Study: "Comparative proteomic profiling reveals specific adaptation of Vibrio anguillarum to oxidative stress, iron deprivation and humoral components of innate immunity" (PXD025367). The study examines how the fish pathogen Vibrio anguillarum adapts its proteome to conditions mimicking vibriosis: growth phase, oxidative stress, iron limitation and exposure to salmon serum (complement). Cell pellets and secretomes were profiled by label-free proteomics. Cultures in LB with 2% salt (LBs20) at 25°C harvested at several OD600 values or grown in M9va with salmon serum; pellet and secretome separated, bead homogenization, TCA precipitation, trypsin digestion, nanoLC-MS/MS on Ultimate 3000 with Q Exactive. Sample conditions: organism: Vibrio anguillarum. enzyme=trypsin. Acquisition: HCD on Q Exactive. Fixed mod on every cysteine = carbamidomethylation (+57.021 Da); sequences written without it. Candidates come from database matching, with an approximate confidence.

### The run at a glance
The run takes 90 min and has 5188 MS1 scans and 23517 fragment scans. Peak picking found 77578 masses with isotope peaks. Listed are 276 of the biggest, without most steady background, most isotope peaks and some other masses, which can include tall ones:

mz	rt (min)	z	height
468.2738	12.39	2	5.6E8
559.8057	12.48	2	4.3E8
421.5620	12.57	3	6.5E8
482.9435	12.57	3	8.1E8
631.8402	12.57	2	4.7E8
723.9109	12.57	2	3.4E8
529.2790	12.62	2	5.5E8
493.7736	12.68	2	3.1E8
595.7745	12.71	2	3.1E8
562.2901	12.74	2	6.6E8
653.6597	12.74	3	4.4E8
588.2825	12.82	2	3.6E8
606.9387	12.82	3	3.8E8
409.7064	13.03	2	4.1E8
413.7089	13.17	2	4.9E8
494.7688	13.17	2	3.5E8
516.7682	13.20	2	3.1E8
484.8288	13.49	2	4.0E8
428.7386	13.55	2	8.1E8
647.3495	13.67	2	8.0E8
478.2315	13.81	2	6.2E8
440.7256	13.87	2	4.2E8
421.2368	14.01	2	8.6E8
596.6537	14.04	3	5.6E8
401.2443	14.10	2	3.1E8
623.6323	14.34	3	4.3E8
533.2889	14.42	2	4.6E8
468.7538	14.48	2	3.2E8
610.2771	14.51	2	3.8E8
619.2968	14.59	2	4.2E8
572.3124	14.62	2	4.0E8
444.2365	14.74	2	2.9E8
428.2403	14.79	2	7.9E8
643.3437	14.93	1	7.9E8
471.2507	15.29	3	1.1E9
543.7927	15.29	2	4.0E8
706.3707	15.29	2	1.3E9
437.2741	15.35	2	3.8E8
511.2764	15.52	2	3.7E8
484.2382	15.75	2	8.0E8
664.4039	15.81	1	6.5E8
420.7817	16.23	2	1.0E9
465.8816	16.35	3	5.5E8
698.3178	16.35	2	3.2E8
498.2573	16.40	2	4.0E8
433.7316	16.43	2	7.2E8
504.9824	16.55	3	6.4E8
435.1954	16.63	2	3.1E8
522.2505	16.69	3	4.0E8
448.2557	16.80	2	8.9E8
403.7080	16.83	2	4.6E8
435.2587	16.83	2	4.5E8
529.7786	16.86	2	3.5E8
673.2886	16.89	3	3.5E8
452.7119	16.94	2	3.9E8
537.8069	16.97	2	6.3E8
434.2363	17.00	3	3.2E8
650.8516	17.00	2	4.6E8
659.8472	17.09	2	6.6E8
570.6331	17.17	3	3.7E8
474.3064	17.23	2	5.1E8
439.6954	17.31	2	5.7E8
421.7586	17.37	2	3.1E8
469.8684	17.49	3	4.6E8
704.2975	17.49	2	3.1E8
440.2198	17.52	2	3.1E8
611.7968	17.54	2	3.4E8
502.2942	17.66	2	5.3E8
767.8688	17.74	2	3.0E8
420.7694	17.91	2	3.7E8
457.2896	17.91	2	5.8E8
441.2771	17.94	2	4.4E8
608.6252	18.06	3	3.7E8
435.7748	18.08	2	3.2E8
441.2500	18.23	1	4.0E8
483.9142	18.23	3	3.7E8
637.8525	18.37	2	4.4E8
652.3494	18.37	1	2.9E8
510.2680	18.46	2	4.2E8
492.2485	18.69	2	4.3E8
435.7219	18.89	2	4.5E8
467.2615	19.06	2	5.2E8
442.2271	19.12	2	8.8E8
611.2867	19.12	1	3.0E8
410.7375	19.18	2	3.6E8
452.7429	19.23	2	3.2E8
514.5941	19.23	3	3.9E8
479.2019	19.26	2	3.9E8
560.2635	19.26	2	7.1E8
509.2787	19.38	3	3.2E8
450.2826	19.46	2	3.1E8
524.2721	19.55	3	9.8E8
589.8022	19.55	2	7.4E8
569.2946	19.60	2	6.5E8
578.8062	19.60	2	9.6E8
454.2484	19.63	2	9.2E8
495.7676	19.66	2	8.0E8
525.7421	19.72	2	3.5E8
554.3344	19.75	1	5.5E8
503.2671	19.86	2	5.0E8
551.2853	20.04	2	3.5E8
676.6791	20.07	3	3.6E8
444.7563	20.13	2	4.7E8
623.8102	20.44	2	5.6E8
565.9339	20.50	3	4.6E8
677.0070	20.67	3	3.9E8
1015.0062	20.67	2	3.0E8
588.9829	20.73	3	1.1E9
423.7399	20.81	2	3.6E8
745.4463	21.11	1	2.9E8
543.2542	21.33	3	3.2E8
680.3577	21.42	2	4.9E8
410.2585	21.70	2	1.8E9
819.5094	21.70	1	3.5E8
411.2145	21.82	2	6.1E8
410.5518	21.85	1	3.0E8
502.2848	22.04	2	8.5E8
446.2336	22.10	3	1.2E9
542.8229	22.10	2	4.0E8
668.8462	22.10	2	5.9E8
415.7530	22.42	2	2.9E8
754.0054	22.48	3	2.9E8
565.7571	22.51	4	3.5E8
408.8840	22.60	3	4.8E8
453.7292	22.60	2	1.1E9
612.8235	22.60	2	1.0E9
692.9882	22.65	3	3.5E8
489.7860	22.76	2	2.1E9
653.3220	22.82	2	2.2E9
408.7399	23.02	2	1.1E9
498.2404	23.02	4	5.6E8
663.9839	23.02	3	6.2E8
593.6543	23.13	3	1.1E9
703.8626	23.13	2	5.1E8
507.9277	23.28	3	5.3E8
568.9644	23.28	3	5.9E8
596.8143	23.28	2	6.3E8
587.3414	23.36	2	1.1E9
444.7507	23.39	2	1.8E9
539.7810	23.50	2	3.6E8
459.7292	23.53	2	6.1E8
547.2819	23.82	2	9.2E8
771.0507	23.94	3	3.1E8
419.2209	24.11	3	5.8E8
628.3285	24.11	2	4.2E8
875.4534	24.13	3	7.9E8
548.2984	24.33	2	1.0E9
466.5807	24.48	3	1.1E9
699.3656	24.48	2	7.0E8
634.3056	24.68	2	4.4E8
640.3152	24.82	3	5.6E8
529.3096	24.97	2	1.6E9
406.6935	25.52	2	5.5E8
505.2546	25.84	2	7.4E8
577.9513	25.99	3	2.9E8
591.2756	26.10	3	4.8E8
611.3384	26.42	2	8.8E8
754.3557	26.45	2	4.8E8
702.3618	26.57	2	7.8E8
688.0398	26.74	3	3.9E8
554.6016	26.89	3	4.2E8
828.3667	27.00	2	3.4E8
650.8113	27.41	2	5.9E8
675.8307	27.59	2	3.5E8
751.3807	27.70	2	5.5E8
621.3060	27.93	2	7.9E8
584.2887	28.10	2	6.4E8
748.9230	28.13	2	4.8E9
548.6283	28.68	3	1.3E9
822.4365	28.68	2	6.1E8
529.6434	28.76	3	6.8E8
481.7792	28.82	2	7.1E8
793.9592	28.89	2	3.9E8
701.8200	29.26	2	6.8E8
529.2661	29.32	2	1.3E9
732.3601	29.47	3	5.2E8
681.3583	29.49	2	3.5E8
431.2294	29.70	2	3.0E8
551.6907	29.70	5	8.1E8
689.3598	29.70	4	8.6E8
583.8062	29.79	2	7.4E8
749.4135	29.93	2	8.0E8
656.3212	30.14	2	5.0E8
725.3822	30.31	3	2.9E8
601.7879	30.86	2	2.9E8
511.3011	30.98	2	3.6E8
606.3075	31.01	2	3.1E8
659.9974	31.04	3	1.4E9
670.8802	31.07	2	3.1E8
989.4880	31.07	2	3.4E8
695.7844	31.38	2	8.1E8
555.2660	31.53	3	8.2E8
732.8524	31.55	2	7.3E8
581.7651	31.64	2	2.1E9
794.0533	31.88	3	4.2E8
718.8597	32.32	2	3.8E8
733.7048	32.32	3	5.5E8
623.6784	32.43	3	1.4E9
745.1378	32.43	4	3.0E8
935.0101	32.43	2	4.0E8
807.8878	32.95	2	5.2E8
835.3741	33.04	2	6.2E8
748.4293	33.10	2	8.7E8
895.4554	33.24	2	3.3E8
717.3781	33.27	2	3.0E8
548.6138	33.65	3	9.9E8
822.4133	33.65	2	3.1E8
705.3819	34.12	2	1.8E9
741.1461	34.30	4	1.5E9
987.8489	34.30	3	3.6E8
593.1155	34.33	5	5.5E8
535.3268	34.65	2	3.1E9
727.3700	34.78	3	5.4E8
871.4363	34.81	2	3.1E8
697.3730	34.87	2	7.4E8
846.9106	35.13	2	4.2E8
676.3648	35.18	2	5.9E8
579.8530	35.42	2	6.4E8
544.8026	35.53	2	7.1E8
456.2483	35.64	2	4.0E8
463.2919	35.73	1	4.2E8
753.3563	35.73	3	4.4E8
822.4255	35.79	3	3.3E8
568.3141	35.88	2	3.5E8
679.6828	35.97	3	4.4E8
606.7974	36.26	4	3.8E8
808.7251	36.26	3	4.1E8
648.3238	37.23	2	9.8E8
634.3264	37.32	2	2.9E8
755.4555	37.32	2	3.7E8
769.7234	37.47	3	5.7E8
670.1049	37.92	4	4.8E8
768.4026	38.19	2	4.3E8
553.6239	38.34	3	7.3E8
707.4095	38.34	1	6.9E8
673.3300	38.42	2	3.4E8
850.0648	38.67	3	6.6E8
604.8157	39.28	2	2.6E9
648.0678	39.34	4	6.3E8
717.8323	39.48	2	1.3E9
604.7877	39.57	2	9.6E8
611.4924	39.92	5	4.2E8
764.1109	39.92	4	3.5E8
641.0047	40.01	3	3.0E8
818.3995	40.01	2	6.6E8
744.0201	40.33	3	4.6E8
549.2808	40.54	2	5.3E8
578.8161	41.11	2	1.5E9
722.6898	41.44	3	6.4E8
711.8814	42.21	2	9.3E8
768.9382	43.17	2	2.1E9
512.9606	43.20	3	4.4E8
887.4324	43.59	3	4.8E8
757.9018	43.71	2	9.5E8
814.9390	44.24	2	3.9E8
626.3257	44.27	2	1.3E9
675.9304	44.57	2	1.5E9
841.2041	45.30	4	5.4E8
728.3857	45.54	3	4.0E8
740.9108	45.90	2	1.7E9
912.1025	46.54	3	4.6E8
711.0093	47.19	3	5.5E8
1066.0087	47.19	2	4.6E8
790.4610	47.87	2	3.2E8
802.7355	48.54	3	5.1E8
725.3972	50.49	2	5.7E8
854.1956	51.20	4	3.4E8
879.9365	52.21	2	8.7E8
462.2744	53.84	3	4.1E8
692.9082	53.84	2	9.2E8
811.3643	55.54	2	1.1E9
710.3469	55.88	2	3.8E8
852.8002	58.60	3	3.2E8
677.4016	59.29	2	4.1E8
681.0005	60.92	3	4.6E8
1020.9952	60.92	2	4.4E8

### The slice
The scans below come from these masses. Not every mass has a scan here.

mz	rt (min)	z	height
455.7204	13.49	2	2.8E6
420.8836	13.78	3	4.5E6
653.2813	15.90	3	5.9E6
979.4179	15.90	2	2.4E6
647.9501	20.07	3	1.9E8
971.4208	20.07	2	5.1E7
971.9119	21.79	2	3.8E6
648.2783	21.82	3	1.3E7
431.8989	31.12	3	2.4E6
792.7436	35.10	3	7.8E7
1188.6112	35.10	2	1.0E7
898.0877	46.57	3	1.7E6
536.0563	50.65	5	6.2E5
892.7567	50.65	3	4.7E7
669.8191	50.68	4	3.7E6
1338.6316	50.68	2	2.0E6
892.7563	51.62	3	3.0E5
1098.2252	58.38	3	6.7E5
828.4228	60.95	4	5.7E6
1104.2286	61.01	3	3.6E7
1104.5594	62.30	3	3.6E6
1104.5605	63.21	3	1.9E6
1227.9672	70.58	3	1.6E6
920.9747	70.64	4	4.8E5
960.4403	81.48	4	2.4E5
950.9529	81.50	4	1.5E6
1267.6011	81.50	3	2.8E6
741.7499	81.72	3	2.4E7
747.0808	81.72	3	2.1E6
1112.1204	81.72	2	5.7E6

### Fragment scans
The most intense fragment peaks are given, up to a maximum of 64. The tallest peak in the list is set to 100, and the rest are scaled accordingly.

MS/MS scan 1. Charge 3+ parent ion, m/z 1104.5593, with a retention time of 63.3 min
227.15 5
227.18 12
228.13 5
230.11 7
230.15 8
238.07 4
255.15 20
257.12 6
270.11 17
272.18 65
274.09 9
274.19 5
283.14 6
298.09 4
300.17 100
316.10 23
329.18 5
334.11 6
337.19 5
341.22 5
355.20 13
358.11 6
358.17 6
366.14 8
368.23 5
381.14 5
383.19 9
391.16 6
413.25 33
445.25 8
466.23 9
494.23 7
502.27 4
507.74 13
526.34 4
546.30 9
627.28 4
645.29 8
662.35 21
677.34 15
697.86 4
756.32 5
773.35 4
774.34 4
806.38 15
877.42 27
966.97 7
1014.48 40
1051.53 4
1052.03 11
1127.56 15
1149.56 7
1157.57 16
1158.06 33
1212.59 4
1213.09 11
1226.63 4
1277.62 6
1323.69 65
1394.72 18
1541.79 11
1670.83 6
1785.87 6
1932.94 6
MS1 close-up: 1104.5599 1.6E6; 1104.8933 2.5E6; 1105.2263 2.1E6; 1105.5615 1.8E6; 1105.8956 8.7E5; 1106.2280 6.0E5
Candidates:
1. WLILNTQQPDGIFN(+0.98)EFAPVIHAEMTGNVR - strong, 95%
Annotation: 227.18 LI internal; 228.13 LN internal; 230.11 TQ internal; 257.12 QQ internal; 270.11 PDG internal; 272.18 a2+; 274.19 y2+; 300.17 b2+; 329.18 LNT internal; 341.22 ILN internal; 358.17 TQQ internal; 383.19 PDGI internal; 413.25 b3+; 445.25 y4+; 507.74 y9++; 526.34 b4+; 546.30 y5+; 645.29 PDGIFN(+0.98) internal; 662.35 y12++; 677.34 y6+; 697.86 y13++; 806.38 y7+; 877.42 y8+; 966.97 y17++; 1014.48 y9+; 1052.03 y19++; 1127.56 y10+; 1158.06 y21++; 1213.09 y22-H2O++; 1226.63 y11+; 1277.62 y23-NH3++; 1323.69 y12+; 1394.72 y13+; 1541.79 y14+; 1670.83 y15+; 1785.87 y16+; 1932.94 y17+

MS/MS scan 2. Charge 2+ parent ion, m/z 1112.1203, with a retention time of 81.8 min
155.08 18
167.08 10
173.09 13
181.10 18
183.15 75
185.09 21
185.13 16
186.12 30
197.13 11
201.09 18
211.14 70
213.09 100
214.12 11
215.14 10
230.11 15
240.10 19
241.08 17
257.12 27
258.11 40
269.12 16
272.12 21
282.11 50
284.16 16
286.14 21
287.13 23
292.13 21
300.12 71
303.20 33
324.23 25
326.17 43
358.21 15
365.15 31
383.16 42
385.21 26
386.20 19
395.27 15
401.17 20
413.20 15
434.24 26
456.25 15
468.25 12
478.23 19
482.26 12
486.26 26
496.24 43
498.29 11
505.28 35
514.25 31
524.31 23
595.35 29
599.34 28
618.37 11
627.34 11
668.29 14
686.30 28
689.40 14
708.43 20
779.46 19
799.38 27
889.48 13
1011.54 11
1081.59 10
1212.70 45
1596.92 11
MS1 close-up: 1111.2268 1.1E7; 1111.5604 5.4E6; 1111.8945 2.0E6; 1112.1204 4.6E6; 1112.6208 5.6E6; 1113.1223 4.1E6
Candidates:
1. LPDSTLGDLVPLIAEALAMGVK - very strong, 99%
Annotation: 183.15 a2+; 211.14 b2+; 272.12 AEA internal; 282.11 PDS-H2O internal; 286.14 LGD internal; 300.12 PDS internal; 303.20 y3+; 324.23 PLI internal; 326.17 b3+; 385.21 a4+; 395.27 PLIA internal; 401.17 PDST internal; 413.20 b4+; 434.24 y4+; 486.26 a5+; 496.24 b5-H2O+; 505.28 y5+; 514.25 b5+; 524.31 PLIAE internal; 595.35 PLIAEA internal; 599.34 a6+; 618.37 y6+; 627.34 b6+; 689.40 y7+; 799.38 b8+; 889.48 y9+; 1011.54 b10+; 1212.70 y12+

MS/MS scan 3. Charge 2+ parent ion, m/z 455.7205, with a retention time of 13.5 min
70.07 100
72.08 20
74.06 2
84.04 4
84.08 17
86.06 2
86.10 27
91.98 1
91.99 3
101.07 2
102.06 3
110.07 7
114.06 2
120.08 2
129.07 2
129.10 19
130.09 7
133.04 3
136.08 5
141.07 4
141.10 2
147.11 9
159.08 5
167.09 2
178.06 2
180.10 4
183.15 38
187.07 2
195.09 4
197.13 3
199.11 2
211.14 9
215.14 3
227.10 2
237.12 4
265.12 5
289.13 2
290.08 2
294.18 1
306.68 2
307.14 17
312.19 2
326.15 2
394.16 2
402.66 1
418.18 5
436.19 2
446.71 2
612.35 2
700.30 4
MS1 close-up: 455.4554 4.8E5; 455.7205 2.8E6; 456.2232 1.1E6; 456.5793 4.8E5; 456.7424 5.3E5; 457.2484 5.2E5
Candidates:
1. PLTYECK - very strong, 98%
Annotation: 70.07 immonium P; 74.06 immonium T; 84.04 immonium E-H2O; 84.08 immonium K-NH3; 86.10 immonium L/I; 102.06 immonium E; 129.10 y1-H2O+; 130.09 y1-NH3+; 133.04 immonium C(cam); 136.08 immonium Y; 147.11 y1+; 183.15 a2+; 197.13 LT-H2O internal; 211.14 b2+; 215.14 LT internal; 237.12 TY-CO internal; 265.12 TY internal; 289.13 y2-H2O+; 290.08 EC internal; 294.18 b3-H2O+; 307.14 y2+; 312.19 b3+; 394.16 TYE internal; 418.18 y3-H2O+; 436.19 y3+; 446.71 precursor-H2O++; 700.30 y5+

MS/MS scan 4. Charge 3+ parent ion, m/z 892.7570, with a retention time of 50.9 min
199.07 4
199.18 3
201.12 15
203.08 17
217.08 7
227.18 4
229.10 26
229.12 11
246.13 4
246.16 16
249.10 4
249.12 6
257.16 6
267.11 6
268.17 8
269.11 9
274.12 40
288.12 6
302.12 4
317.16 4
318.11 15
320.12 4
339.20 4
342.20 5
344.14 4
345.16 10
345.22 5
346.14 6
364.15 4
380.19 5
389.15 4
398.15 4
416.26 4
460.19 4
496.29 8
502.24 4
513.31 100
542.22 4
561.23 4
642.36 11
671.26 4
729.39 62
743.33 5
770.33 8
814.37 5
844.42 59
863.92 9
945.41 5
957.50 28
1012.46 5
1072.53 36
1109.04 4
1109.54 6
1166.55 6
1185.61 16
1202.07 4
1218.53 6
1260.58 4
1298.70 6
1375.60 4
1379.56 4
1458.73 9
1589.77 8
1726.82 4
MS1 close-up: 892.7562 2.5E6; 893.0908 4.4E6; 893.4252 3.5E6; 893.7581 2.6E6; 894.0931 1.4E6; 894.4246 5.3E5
Candidates:
1. AAMADTFLEHMCLLDIDSEPAVAR - very strong, 98%
Annotation: 199.07 DT-H2O internal; 199.18 LL-CO internal; 201.12 LD-CO internal; 203.08 AM internal; 217.08 DT internal; 227.18 LL internal; 229.12 LD internal; 246.13 a3+; 246.16 y2+; 249.10 EH-H2O internal; 249.12 TF internal; 257.16 y5++; 267.11 EH internal; 268.17 PAV internal; 269.11 HM internal; 274.12 b3+; 288.12 ADT internal; 317.16 a4+; 318.11 MAD internal; 339.20 PAVA internal; 342.20 LLD internal; 344.14 DID internal; 345.16 b4+; 345.22 y3+; 346.14 DTF-H2O internal; 364.15 DTF internal; 380.19 LEH internal; 389.15 AMAD internal; 398.15 EHM internal; 416.26 y4+; 460.19 b5+; 496.29 y5-NH3+; 502.24 CLLD internal; 513.31 y5+; 542.22 HMCL internal; 561.23 b6+; 642.36 y6+; 729.39 y7+; 844.42 y8+; 863.92 y15++; 957.50 y9+; 1072.53 y10+; 1109.04 y19++; 1109.54 y19++ 13C; 1166.55 y20++; 1185.61 y11+; 1202.07 y21++; 1218.53 b11+; 1298.70 y12+; 1458.73 y13+; 1589.77 y14+; 1726.82 y15+

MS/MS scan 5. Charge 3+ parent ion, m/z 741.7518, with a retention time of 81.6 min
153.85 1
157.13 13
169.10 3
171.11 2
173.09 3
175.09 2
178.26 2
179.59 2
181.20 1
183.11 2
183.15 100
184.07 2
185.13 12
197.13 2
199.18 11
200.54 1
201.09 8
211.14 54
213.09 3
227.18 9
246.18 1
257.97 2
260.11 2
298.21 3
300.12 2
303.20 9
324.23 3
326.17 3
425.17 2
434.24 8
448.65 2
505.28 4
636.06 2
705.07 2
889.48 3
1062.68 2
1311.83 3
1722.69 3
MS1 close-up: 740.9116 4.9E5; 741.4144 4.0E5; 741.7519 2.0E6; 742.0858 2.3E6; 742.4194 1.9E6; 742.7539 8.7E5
The same neutral mass as scan 2, in a different charge state and at about the same time. Shared peaks include that scan's b2+, b3+, y3+, y4+, y5+ and y9+.
Candidates:
1. LPDSTLGDLVPLIAEALAMGVK - strong, 90%
Annotation: 157.13 IA-CO internal; 171.11 LG internal; 173.09 AE-CO internal; 183.15 a2+; 185.13 IA internal; 197.13 VP internal; 199.18 LI-CO internal; 201.09 AE internal; 211.14 b2+; 213.09 PD internal; 227.18 LI internal; 246.18 y2+; 260.11 AMG internal; 298.21 LIA internal; 300.12 PDS internal; 303.20 y3+; 324.23 PLI internal; 326.17 b3+; 434.24 y4+; 505.28 y5+; 889.48 y9+

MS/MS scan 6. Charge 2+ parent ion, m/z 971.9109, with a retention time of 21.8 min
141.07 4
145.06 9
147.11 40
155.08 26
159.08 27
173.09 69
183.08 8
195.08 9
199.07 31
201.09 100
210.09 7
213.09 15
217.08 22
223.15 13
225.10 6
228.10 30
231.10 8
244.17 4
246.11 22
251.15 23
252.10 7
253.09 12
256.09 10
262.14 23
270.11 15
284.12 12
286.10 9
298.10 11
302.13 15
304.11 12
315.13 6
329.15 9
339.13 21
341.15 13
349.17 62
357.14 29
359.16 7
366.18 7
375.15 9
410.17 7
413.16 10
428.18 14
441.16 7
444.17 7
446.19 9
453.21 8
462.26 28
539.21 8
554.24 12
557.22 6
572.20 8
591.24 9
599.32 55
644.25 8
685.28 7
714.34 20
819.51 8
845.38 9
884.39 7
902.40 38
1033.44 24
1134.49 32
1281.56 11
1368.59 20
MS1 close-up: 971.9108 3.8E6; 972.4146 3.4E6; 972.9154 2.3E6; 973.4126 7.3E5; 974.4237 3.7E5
Candidates:
1. AETGSESFTMGMN(+0.98)HLSDK - very strong, 99%
Annotation: 141.07 TG-H2O internal; 145.06 GS internal; 147.11 y1+; 159.08 TG internal; 173.09 a2+; 183.08 b2-H2O+; 199.07 SE-H2O internal; 201.09 b2+; 213.09 ET-H2O internal; 217.08 SE internal; 223.15 HL-CO internal; 225.10 N(+0.98)H-CO internal; 228.10 TGS-H2O internal; 231.10 ET internal; 246.11 TGS internal; 251.15 HL internal; 253.09 N(+0.98)H internal; 262.14 y2+; 284.12 b3-H2O+; 286.10 SES-H2O internal; 302.13 b3+; 304.11 SES internal; 341.15 b4-H2O+; 349.17 y3+; 359.16 b4+; 366.18 N(+0.98)HL internal; 375.15 ETGS internal; 428.18 b5-H2O+; 441.16 GMN(+0.98)H internal; 446.19 b5+; 453.21 N(+0.98)HLS internal; 462.26 y4+; 557.22 b6-H2O+; 599.32 y5+; 644.25 b7-H2O+; 714.34 y6+; 845.38 y7+; 884.39 y8-H2O+; 902.40 y8+; 1033.44 y9+; 1134.49 y10+; 1281.56 y11+; 1368.59 y12+

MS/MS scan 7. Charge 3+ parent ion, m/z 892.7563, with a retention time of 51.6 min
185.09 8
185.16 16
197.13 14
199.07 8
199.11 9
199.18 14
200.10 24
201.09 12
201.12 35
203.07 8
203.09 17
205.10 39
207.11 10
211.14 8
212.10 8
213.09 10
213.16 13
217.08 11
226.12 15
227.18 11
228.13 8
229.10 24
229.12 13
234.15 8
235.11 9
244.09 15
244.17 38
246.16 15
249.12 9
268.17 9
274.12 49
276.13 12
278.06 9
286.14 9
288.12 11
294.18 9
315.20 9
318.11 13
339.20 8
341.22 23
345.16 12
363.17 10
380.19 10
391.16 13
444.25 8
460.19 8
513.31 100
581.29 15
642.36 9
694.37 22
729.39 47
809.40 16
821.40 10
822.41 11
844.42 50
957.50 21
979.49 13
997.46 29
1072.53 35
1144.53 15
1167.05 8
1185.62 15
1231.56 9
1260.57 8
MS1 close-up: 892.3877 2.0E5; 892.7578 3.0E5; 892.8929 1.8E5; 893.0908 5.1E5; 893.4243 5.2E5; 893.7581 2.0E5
Same precursor as scan 4. Recurring here: that scan's y2+, y5+, y6+, y7+, y8+, y9+, y10+ and y11+.
Candidates:
1. AAMADTFLEHMCLLDIDSEPAVAR - strong, 90%
Annotation: 246.16 y2+; 268.17 PAV internal; 274.12 b3+; 288.12 ADT internal; 318.11 MAD internal; 339.20 PAVA internal; 345.16 b4+; 380.19 LEH internal; 460.19 b5+; 513.31 y5+; 642.36 y6+; 729.39 y7+; 844.42 y8+; 957.50 y9+; 1072.53 y10+; 1185.62 y11+

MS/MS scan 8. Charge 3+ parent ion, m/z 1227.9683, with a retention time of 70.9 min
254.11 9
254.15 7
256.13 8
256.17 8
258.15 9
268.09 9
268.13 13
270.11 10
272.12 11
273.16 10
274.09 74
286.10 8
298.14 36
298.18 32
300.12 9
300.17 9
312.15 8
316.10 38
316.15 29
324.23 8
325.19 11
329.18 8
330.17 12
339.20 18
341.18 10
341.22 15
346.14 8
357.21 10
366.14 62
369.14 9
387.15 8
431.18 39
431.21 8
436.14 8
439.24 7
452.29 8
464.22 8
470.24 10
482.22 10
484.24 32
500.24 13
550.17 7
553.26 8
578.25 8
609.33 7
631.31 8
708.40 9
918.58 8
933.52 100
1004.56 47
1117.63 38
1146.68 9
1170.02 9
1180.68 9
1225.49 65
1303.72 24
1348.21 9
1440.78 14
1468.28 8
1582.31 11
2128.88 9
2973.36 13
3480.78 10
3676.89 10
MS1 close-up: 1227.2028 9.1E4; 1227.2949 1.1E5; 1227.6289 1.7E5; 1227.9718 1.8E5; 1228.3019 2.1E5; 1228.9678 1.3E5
Candidates:
1. TTLDSPTGLDFTDVLTNSFTIHWLAPGAVITGYR at M+2 - weak, 55%
2. TTLDSPTGLDFTDVLTN(+0.98)SFTIHWLAPGAVITGYR at M+1 - very weak, 5%
Annotation (top candidate): 256.13 PTG internal; 298.14 LDS-H2O internal; 298.18 b3-H2O+; 300.12 DSP internal; 312.15 TLD-H2O internal; 316.15 LDS internal; 325.19 PGAV internal; 329.18 LTN internal; 330.17 TLD internal; 339.20 LAPG internal; 341.22 GAVI internal; 431.21 b4+; 484.24 PTGLD internal; 500.24 b5-H2O+; 609.33 y5+; 631.31 PTGLDF internal; 708.40 y6+; 933.52 y9+; 1004.56 y10+; 1117.63 y11+; 1303.72 y12+; 1440.78 y13+

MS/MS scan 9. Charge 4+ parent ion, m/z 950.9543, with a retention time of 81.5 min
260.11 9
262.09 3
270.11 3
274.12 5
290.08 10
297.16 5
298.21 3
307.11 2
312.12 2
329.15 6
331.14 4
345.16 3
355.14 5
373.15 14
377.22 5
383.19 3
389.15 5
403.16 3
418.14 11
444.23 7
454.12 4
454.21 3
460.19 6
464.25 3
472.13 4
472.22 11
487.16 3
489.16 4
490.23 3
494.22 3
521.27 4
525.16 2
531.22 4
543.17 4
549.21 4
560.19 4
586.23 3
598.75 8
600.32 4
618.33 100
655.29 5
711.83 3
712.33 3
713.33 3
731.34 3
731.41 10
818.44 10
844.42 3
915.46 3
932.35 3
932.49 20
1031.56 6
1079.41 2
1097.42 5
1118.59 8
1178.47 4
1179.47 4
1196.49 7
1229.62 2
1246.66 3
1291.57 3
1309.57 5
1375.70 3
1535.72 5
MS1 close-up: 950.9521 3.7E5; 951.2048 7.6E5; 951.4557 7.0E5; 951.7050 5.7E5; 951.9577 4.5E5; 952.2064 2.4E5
Candidates:
1. GSDNDASMTAFVLIAMQEASLLCEQSVNSLPGSMVK - strong, 90%
Annotation: 260.11 MQ internal; 262.09 CE-CO internal; 274.12 LC internal; 290.08 CE internal; 298.21 LIA internal; 329.15 QEA internal; 331.14 AMQ internal; 373.15 PGSM internal; 377.22 y3+; 389.15 MQE internal; 403.16 LCE internal; 418.14 CEQ internal; 444.23 IAMQ internal; 460.19 AMQE internal; 464.25 y4+; 472.13 b5-NH3+; 472.22 PGSMV internal; 489.16 b5+; 521.27 y5+; 531.22 LCEQ internal; 543.17 b6-NH3+; 560.19 b6+; 600.32 y6-H2O+; 618.33 y6+; 731.41 y7+; 818.44 y8+; 915.46 y9-NH3+; 932.35 b10-H2O+; 932.49 y9+; 1031.56 y10+; 1079.41 b11-H2O+; 1097.42 b11+; 1118.59 y11+; 1178.47 b12-H2O+; 1179.47 b12-NH3+; 1196.49 b12+; 1229.62 y12-NH3+; 1291.57 b13-H2O+; 1309.57 b13+; 1375.70 y13+; 1535.72 y14+

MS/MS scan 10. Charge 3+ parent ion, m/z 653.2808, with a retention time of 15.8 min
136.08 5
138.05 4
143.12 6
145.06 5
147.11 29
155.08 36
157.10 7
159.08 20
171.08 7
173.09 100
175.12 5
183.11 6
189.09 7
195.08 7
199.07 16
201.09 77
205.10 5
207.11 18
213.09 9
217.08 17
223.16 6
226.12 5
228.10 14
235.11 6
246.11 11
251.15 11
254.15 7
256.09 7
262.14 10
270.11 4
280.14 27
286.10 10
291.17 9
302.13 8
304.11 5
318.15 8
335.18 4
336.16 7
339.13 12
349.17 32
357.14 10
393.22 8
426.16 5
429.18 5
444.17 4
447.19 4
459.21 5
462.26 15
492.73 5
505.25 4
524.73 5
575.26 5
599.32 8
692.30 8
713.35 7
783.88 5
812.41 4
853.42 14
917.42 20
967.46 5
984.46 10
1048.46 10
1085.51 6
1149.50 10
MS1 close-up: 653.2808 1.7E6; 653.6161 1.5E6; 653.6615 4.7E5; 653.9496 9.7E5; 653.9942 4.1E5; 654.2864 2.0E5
Compared with scan 6, this peptide measures about 15.01 Da heavier. Recurring here: scan 6's b2+, b3+, y1+, y2+, y3+, y4+ and y5+. Moved by the same mass: scan 6's y8+ to 917.42, y9+ to 1048.46, y10+ to 1149.50.
Candidates:
1. AETGSESFTMGM(+15.99)NHLSDK - very strong, 99%
Annotation: 145.06 GS internal; 147.11 y1+; 159.08 TG internal; 173.09 a2+; 189.09 SE-CO internal; 199.07 SE-H2O internal; 201.09 b2+; 207.11 SF-CO internal; 217.08 SE internal; 223.16 HL-CO internal; 228.10 TGS-H2O internal; 235.11 SF internal; 246.11 TGS internal; 251.15 HL internal; 262.14 y2+; 286.10 SES-H2O internal; 302.13 b3+; 304.11 SES internal; 318.15 SFT-H2O internal; 336.16 SFT internal; 349.17 y3+; 459.21 y8++; 462.26 y4+; 492.73 y9-CH4SO++; 524.73 y9++; 575.26 y10++; 599.32 y5+; 692.30 y12++; 713.35 y6+; 853.42 y8-CH4SO+; 917.42 y8+; 984.46 y9-CH4SO+; 1048.46 y9+; 1085.51 y10-CH4SO+; 1149.50 y10+

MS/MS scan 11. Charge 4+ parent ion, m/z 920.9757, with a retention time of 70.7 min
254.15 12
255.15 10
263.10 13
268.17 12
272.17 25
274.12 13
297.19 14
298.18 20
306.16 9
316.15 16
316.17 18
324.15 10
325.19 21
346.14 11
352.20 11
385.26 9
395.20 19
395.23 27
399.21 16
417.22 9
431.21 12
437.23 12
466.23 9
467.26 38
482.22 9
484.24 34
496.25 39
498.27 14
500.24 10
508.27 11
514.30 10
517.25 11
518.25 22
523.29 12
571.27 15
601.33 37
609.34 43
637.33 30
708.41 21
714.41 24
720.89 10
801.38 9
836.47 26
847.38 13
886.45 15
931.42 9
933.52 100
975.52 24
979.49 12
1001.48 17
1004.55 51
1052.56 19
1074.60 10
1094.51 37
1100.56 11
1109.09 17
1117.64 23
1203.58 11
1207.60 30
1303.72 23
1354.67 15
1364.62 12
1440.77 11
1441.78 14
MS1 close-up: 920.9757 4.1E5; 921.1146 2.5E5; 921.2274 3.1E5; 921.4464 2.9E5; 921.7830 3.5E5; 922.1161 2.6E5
Candidates:
1. TTLDSPTGLDFTDVLTNSFTIHWLAPGAVITGYR at M+1 - very strong, 99%
Annotation: 263.10 DF internal; 298.18 b3-H2O+; 316.15 LDS internal; 324.15 HW internal; 325.19 PGAV internal; 352.20 TIH internal; 395.20 y3+; 431.21 b4+; 437.23 IHW internal; 467.26 y9++; 484.24 PTGLD internal; 496.25 y4+; 500.24 b5-H2O+; 508.27 HWLA internal; 518.25 b5+; 601.33 y16+++; 609.34 y5+; 708.41 y6+; 720.89 y13++; 836.47 y8+; 886.45 b9+; 933.52 y9+; 1001.48 b10+; 1004.55 y10+; 1052.56 y19++; 1109.09 y20++; 1117.64 y11+; 1303.72 y12+; 1364.62 b13+; 1440.77 y13+; 1441.78 y13+ 13C

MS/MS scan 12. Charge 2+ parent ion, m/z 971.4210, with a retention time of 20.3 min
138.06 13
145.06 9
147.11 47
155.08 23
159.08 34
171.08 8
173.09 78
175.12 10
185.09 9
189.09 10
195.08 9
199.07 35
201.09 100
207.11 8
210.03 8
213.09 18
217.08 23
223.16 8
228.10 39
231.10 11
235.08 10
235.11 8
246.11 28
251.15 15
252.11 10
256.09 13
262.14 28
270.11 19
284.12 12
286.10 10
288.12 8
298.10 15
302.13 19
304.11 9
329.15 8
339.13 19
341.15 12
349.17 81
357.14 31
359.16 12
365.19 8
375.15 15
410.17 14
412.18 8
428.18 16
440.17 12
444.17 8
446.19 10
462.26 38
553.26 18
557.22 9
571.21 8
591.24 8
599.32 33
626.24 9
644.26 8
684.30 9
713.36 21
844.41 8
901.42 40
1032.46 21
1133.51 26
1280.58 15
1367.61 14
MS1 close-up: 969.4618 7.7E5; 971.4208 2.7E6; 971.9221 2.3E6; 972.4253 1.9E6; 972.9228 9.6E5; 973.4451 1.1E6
Relative to scan 6, this peptide measures about 0.98 Da lighter. Recurring here: that scan's b3+, b4+, b5+, y1+, y2+, y3+, y4+ and y5+. Moved by the same mass: scan 6's y6+ to 713.36, y7+ to 844.41, y8+ to 901.42, y9+ to 1032.46, y10+ to 1133.51.
Candidates:
1. AETGSESFTMGMNHLSDK - very strong, 99%
Annotation: 145.06 GS internal; 147.11 y1+; 159.08 TG internal; 173.09 a2+; 189.09 SE-CO internal; 199.07 SE-H2O internal; 201.09 b2+; 207.11 SF-CO internal; 213.09 ET-H2O internal; 217.08 SE internal; 223.16 HL-CO internal; 228.10 TGS-H2O internal; 231.10 ET internal; 235.11 SF internal; 246.11 TGS internal; 251.15 HL internal; 252.11 NH internal; 262.14 y2+; 270.11 ETG-H2O internal; 284.12 b3-H2O+; 286.10 SES-H2O internal; 288.12 ETG internal; 302.13 b3+; 304.11 SES internal; 341.15 b4-H2O+; 349.17 y3+; 359.16 b4+; 365.19 NHL internal; 375.15 ETGS internal; 428.18 b5-H2O+; 440.17 GMNH internal; 446.19 b5+; 462.26 y4+; 557.22 b6-H2O+; 599.32 y5+; 684.30 y12++; 713.36 y6+; 844.41 y7+; 901.42 y8+; 1032.46 y9+; 1133.51 y10+; 1280.58 y11+; 1367.61 y12+

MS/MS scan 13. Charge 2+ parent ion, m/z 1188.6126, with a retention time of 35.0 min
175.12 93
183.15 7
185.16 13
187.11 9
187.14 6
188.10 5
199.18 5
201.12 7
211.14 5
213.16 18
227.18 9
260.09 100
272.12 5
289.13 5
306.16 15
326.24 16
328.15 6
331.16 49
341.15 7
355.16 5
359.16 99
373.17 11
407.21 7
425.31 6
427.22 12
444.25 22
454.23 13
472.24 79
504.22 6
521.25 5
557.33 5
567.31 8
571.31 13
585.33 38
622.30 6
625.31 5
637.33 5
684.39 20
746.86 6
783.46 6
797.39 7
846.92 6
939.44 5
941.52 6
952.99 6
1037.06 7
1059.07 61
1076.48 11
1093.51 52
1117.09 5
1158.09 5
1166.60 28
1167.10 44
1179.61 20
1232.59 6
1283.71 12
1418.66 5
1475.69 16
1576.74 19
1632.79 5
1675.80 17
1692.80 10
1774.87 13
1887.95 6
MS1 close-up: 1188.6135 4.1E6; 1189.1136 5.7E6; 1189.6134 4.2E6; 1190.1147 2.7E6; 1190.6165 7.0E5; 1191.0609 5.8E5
Candidates:
1. SGDVIIVVTGWRPGPGYTNTMR - very strong, 99%
Annotation: 175.12 y1+; 185.16 VI-CO internal; 199.18 II-CO internal; 201.12 VT internal; 213.16 VI internal; 227.18 II internal; 260.09 b3+; 272.12 GDV internal; 289.13 y2-NH3+; 306.16 y2+; 326.24 VII internal; 331.16 a4+; 341.15 b4-H2O+; 359.16 b4+; 407.21 y3+; 425.31 VIIV internal; 444.25 a5+; 454.23 b5-H2O+; 472.24 b5+; 504.22 y4-NH3+; 521.25 y4+; 557.33 a6+; 567.31 b6-H2O+; 585.33 b6+; 622.30 y5+; 625.31 y11++; 684.39 b7+; 746.86 y13++; 783.46 b8+; 797.39 y14++; 846.92 y15++; 939.44 y8+; 941.52 b10+; 952.99 y17++; 1059.07 y19++; 1076.48 y10-NH3+; 1093.51 y10+; 1179.61 precursor-H2O++; 1232.59 y11-NH3+; 1283.71 b12+; 1418.66 y12-NH3+; 1475.69 y13-NH3+; 1576.74 y14-NH3+; 1675.80 y15-NH3+; 1774.87 y16-NH3+; 1887.95 y17-NH3+

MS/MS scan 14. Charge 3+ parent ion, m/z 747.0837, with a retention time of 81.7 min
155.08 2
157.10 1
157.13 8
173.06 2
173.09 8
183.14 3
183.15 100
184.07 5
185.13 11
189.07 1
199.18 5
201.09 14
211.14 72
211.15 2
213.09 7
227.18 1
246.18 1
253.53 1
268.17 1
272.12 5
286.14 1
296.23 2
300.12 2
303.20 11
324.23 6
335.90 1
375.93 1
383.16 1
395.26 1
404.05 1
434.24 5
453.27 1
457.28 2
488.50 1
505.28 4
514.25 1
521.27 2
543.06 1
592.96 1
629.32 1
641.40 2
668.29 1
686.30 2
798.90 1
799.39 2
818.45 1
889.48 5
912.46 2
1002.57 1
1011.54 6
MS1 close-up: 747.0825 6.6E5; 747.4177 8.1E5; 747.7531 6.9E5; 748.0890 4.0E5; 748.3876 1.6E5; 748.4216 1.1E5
Compared with scan 5, this peptide measures about 16.00 Da heavier. The peaks in common include scan 5's b2+, y2+, y3+, y4+, y5+ and y9+.
Candidates:
1. LPDSTLGDLVP(+15.99)LIAEALAMGVK - weak, 55%
Annotation: 157.10 GV internal; 157.13 IA-CO internal; 173.06 GD internal; 173.09 AE-CO internal; 183.15 a2+; 185.13 IA internal; 189.07 MG internal; 199.18 LI-CO internal; 201.09 AE internal; 211.14 b2+; 213.09 PD internal; 227.18 LI internal; 246.18 y2+; 272.12 AEA internal; 286.14 LGD internal; 300.12 PDS internal; 303.20 y3+; 434.24 y4+; 505.28 y5+; 514.25 b5+; 799.39 b8+; 818.45 y8+; 889.48 y9+; 912.46 b9+; 1002.57 y10+; 1011.54 b10+

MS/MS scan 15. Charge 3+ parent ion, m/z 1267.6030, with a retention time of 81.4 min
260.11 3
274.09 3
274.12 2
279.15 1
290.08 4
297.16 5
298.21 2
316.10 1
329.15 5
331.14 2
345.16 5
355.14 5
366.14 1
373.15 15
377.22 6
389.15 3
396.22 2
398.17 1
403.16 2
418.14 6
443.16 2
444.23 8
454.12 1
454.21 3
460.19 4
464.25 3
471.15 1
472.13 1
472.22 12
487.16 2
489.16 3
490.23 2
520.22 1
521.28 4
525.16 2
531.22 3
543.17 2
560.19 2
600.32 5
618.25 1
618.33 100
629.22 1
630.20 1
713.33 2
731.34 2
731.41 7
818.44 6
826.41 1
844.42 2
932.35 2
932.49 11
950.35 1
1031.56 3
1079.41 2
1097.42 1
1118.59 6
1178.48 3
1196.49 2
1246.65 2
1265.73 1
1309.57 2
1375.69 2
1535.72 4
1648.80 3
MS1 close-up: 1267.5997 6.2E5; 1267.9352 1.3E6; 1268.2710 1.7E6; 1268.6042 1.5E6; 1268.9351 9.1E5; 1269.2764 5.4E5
Same neutral mass as scan 9, at another charge and at about the same time. The peaks in common include that scan's y6+, y7+, y8+, y9+, y10+, y11+, y13+ and y14+.
Candidates:
1. GSDNDASMTAFVLIAMQEASLLCEQSVNSLPGSMVK - very strong, 99%
Annotation: 260.11 MQ internal; 274.12 LC internal; 290.08 CE internal; 298.21 LIA internal; 329.15 QEA internal; 331.14 AMQ internal; 373.15 PGSM internal; 377.22 y3+; 389.15 MQE internal; 403.16 LCE internal; 418.14 CEQ internal; 444.23 IAMQ internal; 460.19 AMQE internal; 464.25 y4+; 471.15 b5-H2O+; 472.13 b5-NH3+; 472.22 PGSMV internal; 489.16 b5+; 521.28 y5+; 531.22 LCEQ internal; 543.17 b6-NH3+; 560.19 b6+; 600.32 y6-H2O+; 618.33 y6+; 629.22 b7-H2O+; 630.20 b7-NH3+; 731.41 y7+; 818.44 y8+; 932.35 b10-H2O+; 932.49 y9+; 950.35 b10+; 1031.56 y10+; 1079.41 b11-H2O+; 1097.42 b11+; 1118.59 y11+; 1178.48 b12-H2O+; 1196.49 b12+; 1246.65 y12+; 1309.57 b13+; 1375.69 y13+; 1535.72 y14+; 1648.80 y15+

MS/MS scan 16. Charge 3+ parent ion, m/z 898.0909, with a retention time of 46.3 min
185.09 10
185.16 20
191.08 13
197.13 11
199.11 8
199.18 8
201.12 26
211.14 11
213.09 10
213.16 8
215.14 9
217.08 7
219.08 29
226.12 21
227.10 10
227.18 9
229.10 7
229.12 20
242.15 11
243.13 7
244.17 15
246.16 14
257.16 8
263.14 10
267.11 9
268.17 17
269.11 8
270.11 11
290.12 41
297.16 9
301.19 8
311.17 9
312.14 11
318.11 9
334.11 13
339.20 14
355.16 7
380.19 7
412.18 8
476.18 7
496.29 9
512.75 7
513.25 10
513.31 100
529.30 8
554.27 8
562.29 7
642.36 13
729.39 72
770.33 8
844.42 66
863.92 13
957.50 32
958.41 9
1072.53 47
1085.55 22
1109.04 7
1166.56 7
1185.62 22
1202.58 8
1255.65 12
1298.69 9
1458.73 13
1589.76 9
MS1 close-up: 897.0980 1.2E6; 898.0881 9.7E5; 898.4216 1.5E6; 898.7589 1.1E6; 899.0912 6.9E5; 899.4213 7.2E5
Relative to scan 4, the neutral mass is about 16.00 Da heavier. Recurring here: that scan's y10+, y11+, y12+, y13+, y14+, y15++, y19++ and y20++. Shifted by that mass: scan 4's b3+ to 290.12, b5+ to 476.18.
Candidates:
1. AAM(+15.99)ADTFLEHMCLLDIDSEPAVAR - very strong, 99%
Annotation: 191.08 AM(+15.99)-CO internal; 199.11 EP-CO internal; 199.18 LL-CO internal; 201.12 LD-CO internal; 215.14 LE-CO internal; 217.08 DT internal; 219.08 AM(+15.99) internal; 226.12 b3-CH4SO+; 227.10 EP internal; 227.18 LL internal; 229.12 LD internal; 242.15 AVA internal; 243.13 LE internal; 246.16 y2+; 257.16 y5++; 267.11 EH internal; 268.17 PAV internal; 269.11 HM internal; 290.12 b3+; 297.16 b4-CH4SO+; 334.11 M(+15.99)AD internal; 339.20 PAVA internal; 380.19 LEH internal; 412.18 b5-CH4SO+; 476.18 b5+; 496.29 y5-NH3+; 513.31 y5+; 642.36 y6+; 729.39 y7+; 844.42 y8+; 863.92 y15++; 957.50 y9+; 1072.53 y10+; 1109.04 y19++; 1166.56 y20++; 1185.62 y11+; 1298.69 y12+; 1458.73 y13+; 1589.76 y14+

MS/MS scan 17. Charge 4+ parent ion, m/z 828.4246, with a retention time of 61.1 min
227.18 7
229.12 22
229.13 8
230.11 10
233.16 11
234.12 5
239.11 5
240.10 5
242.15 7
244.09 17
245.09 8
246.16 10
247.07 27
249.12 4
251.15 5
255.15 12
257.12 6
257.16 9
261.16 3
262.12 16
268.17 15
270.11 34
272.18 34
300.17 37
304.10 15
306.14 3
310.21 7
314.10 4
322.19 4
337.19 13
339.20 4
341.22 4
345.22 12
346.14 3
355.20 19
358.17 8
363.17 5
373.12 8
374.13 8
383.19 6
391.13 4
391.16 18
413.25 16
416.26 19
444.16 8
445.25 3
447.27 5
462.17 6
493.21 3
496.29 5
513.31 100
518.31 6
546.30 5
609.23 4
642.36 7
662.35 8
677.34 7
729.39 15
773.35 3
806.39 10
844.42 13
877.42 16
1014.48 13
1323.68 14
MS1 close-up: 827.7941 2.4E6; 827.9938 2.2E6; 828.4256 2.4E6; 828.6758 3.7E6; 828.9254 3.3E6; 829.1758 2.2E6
Against scan 1, this peptide measures about 0.99 Da lighter. The peaks in common include that scan's y4+, y5+, y6+, y7+, y8+, y9+, y12+ and y12++.
Candidates:
1. WLILNTQQPDGIFNEFAPVIHAEMTGNVR - strong, 90%
Annotation: 257.16 y2-NH3+; 268.17 APV internal; 270.11 PDG internal; 272.18 a2+; 300.17 b2+; 310.21 PVI internal; 322.19 IHA internal; 341.22 ILN internal; 358.17 TQQ internal; 383.19 PDGI internal; 391.16 FNE internal; 413.25 b3+; 445.25 y4+; 447.27 PVIH internal; 518.31 PVIHA internal; 546.30 y5+; 662.35 y12++; 677.34 y6+; 806.39 y7+; 877.42 y8+; 1014.48 y9+; 1323.68 y12+

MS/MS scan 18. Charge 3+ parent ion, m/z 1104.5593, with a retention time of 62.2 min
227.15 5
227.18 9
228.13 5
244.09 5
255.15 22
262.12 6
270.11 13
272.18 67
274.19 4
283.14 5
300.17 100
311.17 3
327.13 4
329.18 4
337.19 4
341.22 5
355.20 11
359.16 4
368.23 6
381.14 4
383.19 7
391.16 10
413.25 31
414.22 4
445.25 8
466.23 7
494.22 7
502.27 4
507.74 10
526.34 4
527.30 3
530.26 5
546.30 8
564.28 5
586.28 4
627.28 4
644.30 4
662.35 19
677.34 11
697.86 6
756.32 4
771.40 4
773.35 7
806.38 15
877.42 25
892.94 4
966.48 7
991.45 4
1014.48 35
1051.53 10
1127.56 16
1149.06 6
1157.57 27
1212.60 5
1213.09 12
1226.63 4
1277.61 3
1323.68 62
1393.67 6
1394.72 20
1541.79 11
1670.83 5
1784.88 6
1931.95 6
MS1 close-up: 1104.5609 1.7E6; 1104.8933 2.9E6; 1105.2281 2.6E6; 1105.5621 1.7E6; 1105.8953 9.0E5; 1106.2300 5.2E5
Candidates:
1. WLILNTQ(+0.98)QPDGIFNEFAPVIHAEMTGNVR - very weak, 35%
2. WLILNTQQ(+0.98)PDGIFNEFAPVIHAEMTGNVR - very weak, 30%
3. WLILN(+0.98)TQQPDGIFNEFAPVIHAEMTGNVR - very weak, 25%
4. WLILNTQQPDGIFNEFAPVIHAEMTGNVR at M+1 - very weak, 5%
Annotation (top candidate): 227.18 LI internal; 228.13 LN internal; 244.09 NE internal; 262.12 FN internal; 270.11 PDG internal; 272.18 a2+; 274.19 y2+; 300.17 b2+; 311.17 LNT-H2O internal; 329.18 LNT internal; 341.22 ILN internal; 359.16 TQ(+0.98)Q internal; 383.19 PDGI internal; 391.16 FNE internal; 413.25 b3+; 445.25 y4+; 507.74 y9++; 526.34 b4+; 530.26 PDGIF internal; 546.30 y5+; 564.28 y10++; 644.30 PDGIFN internal; 662.35 y12++; 677.34 y6+; 697.86 y13++; 771.40 y14++; 806.38 y7+; 877.42 y8+; 892.94 y16++; 966.48 y17++; 1014.48 y9+; 1051.53 y19++; 1127.56 y10+; 1149.06 y21-NH3++; 1157.57 y21++; 1212.60 y22-H2O++; 1213.09 y22-NH3++; 1226.63 y11+; 1277.61 y23-NH3++; 1323.68 y12+; 1393.67 y25++; 1394.72 y13+; 1541.79 y14+; 1670.83 y15+; 1784.88 y16+; 1931.95 y17+

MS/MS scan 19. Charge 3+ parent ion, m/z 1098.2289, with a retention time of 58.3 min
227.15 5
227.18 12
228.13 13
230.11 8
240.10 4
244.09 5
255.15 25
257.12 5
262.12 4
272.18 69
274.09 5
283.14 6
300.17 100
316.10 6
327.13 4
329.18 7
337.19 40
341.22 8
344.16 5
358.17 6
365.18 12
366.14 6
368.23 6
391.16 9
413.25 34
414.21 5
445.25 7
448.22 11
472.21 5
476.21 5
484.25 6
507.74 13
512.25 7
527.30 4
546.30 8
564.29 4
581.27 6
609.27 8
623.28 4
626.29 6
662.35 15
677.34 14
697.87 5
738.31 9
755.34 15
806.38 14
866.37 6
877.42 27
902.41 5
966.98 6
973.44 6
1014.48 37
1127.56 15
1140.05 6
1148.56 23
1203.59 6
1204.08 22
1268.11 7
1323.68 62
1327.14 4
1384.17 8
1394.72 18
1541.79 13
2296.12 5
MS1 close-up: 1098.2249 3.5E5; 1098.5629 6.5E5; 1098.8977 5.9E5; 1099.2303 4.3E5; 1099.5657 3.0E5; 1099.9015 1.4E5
Relative to scan 17, this peptide measures about 18.00 Da lighter. The peaks in common include scan 17's y4+, y5+, y6+, y7+, y8+, y9+, y12+ and y12++.
Candidates:
1. WLILNTQQPD(-18.01)GIFNEFAPVIHAEMTGNVR - moderate, 75%
2. WLILNTQQPDGIFNE(-18.01)FAPVIHAEMTGNVR - very weak, 10%
Annotation (top candidate): 227.18 LI internal; 228.13 LN internal; 230.11 TQ internal; 244.09 NE internal; 257.12 QQ internal; 262.12 FN internal; 272.18 a2+; 300.17 b2+; 329.18 LNT internal; 341.22 ILN internal; 344.16 NTQ internal; 358.17 TQQ internal; 365.18 PD(-18.01)GI internal; 391.16 FNE internal; 413.25 b3+; 445.25 y4+; 472.21 NTQQ internal; 507.74 y9++; 512.25 PD(-18.01)GIF internal; 546.30 y5+; 564.29 y10++; 626.29 PD(-18.01)GIFN internal; 662.35 y12++; 677.34 y6+; 697.87 y13++; 806.38 y7+; 877.42 y8+; 1014.48 y9+; 1127.56 y10+; 1140.05 y21-NH3++; 1148.56 y21++; 1203.59 y22-H2O++; 1204.08 y22-NH3++; 1268.11 y23-NH3++; 1323.68 y12+; 1327.14 y24++; 1384.17 y25++; 1394.72 y13+; 1541.79 y14+; 2296.12 y21+

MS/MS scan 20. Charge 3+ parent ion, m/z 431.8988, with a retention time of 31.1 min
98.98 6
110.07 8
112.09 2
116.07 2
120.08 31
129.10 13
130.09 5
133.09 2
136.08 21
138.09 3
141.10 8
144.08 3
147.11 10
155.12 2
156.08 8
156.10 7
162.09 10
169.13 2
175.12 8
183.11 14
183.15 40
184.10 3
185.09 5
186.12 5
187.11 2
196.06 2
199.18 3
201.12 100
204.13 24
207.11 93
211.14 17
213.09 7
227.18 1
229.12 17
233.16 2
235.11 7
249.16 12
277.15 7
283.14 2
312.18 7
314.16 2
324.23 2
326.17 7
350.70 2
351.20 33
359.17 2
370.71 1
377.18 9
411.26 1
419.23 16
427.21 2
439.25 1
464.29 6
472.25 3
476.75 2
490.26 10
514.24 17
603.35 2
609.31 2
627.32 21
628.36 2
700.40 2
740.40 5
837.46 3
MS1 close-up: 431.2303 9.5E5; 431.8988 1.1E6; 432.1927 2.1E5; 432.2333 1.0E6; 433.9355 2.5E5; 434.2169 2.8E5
Candidates:
1. DLLDPIISDRH - very strong, 99%
Annotation: 110.07 immonium H; 112.09 immonium R-NH3; 156.08 y1+; 201.12 a2+; 229.12 b2+; 312.18 y2+; 314.16 y5++; 324.23 PII internal; 326.17 LDP internal; 359.17 SDR internal; 370.71 y6++; 411.26 PIIS internal; 419.23 y7++; 427.21 y3+; 439.25 LLDP internal; 472.25 ISDR internal; 476.75 y8++; 514.24 y4+; 609.31 y5-H2O+; 627.32 y5+; 740.40 y6+; 837.46 y7+

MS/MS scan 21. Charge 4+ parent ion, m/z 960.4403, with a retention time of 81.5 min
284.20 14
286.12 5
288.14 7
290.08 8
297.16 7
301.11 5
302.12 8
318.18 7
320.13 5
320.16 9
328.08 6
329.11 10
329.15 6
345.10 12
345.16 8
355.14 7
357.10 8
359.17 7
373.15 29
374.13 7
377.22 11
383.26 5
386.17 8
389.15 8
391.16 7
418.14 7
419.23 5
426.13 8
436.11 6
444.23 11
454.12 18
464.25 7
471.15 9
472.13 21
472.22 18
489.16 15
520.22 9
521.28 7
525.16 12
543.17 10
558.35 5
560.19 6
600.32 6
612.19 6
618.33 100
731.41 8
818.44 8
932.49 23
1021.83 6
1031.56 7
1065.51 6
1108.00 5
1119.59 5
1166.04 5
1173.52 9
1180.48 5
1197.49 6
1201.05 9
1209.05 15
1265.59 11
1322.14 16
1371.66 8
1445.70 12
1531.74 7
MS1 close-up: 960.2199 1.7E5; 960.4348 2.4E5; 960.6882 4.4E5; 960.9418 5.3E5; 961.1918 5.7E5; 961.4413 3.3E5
Candidates:
1. GSDNDASMTAFVLIAMQEASLLCEQSVNSLPGSMVK with a calcium ion in place of two protons (+37.947 Da) (unlocalised) - weak, 40%
Annotation: 301.11 NDA internal; 302.12 SMT-H2O internal; 318.18 AFV internal; 320.13 SMT internal; 320.16 TAF internal; 329.15 QEA internal; 345.10 DND internal; 357.10 b4-NH3+; 373.15 PGSM internal; 374.13 b4+; 377.22 y3+; 389.15 MQE internal; 391.16 ASMT internal; 419.23 TAFV internal; 444.23 IAMQ internal; 464.25 y4+; 471.15 b5-H2O+; 472.13 b5-NH3+; 472.22 PGSMV internal; 489.16 b5+; 521.28 y5+; 543.17 b6-NH3+; 560.19 b6+; 600.32 y6-H2O+; 618.33 y6+; 731.41 y7+; 818.44 y8+; 932.49 y9+; 1031.56 y10+; 1108.00 y20++; 1173.52 y21++; 1209.05 y22++; 1265.59 y23++; 1322.14 y24++; 1371.66 y25++

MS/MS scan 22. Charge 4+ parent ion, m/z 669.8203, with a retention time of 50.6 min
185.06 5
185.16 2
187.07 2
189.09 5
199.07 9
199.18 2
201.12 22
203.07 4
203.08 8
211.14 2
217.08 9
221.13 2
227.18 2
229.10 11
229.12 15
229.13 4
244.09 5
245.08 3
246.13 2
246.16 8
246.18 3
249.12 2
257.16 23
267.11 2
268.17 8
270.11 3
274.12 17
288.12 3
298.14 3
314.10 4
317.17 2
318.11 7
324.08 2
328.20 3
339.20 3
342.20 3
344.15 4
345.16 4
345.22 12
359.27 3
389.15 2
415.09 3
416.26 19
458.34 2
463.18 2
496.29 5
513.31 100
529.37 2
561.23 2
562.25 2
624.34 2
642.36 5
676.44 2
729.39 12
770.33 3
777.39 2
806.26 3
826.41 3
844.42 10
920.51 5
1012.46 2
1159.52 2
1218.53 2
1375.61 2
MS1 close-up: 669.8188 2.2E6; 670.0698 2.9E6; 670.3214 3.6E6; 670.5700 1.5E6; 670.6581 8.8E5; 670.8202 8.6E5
The same neutral mass as scan 4, in a different charge state and at about the same time. The peaks in common include scan 4's y2+, y3+, y4+, y5+, y5++, y6+, y7+ and y8+.
Candidates:
1. AAMADTFLEHMCLLDIDSEPAVAR - strong, 90%
Annotation: 185.06 DS-H2O internal; 187.07 AD internal; 189.09 DT-CO internal; 199.07 DT-H2O internal; 199.18 LL-CO internal; 201.12 LD-CO internal; 203.07 DS internal; 203.08 AM internal; 217.08 DT internal; 221.13 TF-CO internal; 227.18 LL internal; 229.12 LD internal; 229.13 y2-NH3+; 246.13 a3+; 246.16 y2+; 249.12 TF internal; 257.16 y5++; 267.11 EH internal; 268.17 PAV internal; 270.11 ADT-H2O internal; 274.12 b3+; 288.12 ADT internal; 298.14 EPA internal; 317.17 a4+; 318.11 MAD internal; 328.20 y3-NH3+; 339.20 PAVA internal; 342.20 LLD internal; 344.15 DID internal; 345.16 b4+; 345.22 y3+; 389.15 AMAD internal; 416.26 y4+; 496.29 y5-NH3+; 513.31 y5+; 561.23 b6+; 624.34 y6-H2O+; 642.36 y6+; 729.39 y7+; 826.41 y8-H2O+; 844.42 y8+; 1218.53 b11+

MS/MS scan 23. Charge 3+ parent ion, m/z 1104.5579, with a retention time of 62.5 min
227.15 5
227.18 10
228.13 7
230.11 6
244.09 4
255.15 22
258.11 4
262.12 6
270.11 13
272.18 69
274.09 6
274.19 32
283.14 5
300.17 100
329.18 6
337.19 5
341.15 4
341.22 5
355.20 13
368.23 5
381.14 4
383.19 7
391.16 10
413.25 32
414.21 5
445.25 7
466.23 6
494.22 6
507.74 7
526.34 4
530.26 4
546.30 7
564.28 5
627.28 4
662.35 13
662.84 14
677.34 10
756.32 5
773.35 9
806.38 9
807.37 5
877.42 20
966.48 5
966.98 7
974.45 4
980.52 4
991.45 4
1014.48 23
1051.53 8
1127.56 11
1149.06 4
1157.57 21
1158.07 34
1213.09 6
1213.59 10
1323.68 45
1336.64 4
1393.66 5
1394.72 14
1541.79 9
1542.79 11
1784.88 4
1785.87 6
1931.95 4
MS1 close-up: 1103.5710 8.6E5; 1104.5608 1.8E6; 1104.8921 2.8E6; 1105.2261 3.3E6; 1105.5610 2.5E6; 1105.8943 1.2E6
Candidates:
1. WLILNTQQ(+0.98)PDGIFNEFAPVIHAEMTGNVR - weak, 45%
2. WLILNTQ(+0.98)QPDGIFNEFAPVIHAEMTGNVR - weak, 45%
Annotation (top candidate): 227.18 LI internal; 228.13 LN internal; 230.11 TQ internal; 244.09 NE internal; 258.11 QQ(+0.98) internal; 262.12 FN internal; 270.11 PDG internal; 272.18 a2+; 274.19 y2+; 300.17 b2+; 329.18 LNT internal; 341.22 ILN internal; 383.19 PDGI internal; 391.16 FNE internal; 413.25 b3+; 445.25 y4+; 507.74 y9++; 526.34 b4+; 530.26 PDGIF internal; 546.30 y5+; 564.28 y10++; 662.35 y12++; 662.84 y12++ 13C; 677.34 y6+; 806.38 y7+; 877.42 y8+; 966.48 y17++; 966.98 y17++ 13C; 980.52 b8-H2O+; 1014.48 y9+; 1051.53 y19++; 1127.56 y10+; 1149.06 y21-NH3++; 1157.57 y21++; 1158.07 y21++ 13C; 1213.09 y22-H2O++; 1213.59 y22-NH3++; 1323.68 y12+; 1336.64 y24++; 1393.66 y25++; 1394.72 y13+; 1541.79 y14+; 1542.79 y14+ 13C; 1784.88 y16+; 1785.87 y16+ 13C; 1931.95 y17+

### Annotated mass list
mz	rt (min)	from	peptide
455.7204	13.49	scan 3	PLTYECK
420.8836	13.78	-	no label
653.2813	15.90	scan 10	AETGSESFTMGM(+15.99)NHLSDK
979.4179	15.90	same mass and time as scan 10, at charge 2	AETGSESFTMGM(+15.99)NHLSDK
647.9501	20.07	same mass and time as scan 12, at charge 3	AETGSESFTMGMNHLSDK
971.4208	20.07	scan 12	AETGSESFTMGMNHLSDK
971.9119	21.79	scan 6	AETGSESFTMGMN(+0.98)HLSDK
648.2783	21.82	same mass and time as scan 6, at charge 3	AETGSESFTMGMN(+0.98)HLSDK
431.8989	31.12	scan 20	DLLDPIISDRH
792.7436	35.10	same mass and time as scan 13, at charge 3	SGDVIIVVTGWRPGPGYTNTMR
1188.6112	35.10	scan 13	SGDVIIVVTGWRPGPGYTNTMR
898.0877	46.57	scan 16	AAM(+15.99)ADTFLEHMCLLDIDSEPAVAR
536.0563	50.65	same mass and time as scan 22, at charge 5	AAMADTFLEHMCLLDIDSEPAVAR
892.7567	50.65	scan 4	AAMADTFLEHMCLLDIDSEPAVAR
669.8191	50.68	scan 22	AAMADTFLEHMCLLDIDSEPAVAR
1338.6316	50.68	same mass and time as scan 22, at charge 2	AAMADTFLEHMCLLDIDSEPAVAR
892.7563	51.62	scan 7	AAMADTFLEHMCLLDIDSEPAVAR
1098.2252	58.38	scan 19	WLILNTQQPD(-18.01)GIFNEFAPVIHAEMTGNVR (uncertain)
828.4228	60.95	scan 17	WLILNTQQPDGIFNEFAPVIHAEMTGNVR
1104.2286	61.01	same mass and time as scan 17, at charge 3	WLILNTQQPDGIFNEFAPVIHAEMTGNVR
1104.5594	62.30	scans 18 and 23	WLILNTQQ(+0.98)PDGIFNEFAPVIHAEMTGNVR (site uncertain)
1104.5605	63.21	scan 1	WLILNTQQPDGIFN(+0.98)EFAPVIHAEMTGNVR
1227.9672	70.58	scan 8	TTLDSPTGLDFTDVLTNSFTIHWLAPGAVITGYR at M+2 (uncertain)
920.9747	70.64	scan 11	TTLDSPTGLDFTDVLTNSFTIHWLAPGAVITGYR at M+1
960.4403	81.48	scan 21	GSDNDASMTAFVLIAMQEASLLCEQSVNSLPGSMVK with a calcium ion in place of two protons (+37.947 Da) (unlocalised) (only a guess)
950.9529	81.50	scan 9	GSDNDASMTAFVLIAMQEASLLCEQSVNSLPGSMVK
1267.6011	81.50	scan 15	GSDNDASMTAFVLIAMQEASLLCEQSVNSLPGSMVK
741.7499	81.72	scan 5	LPDSTLGDLVPLIAEALAMGVK
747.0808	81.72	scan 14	LPDSTLGDLVP(+15.99)LIAEALAMGVK (uncertain)
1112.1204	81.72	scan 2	LPDSTLGDLVPLIAEALAMGVK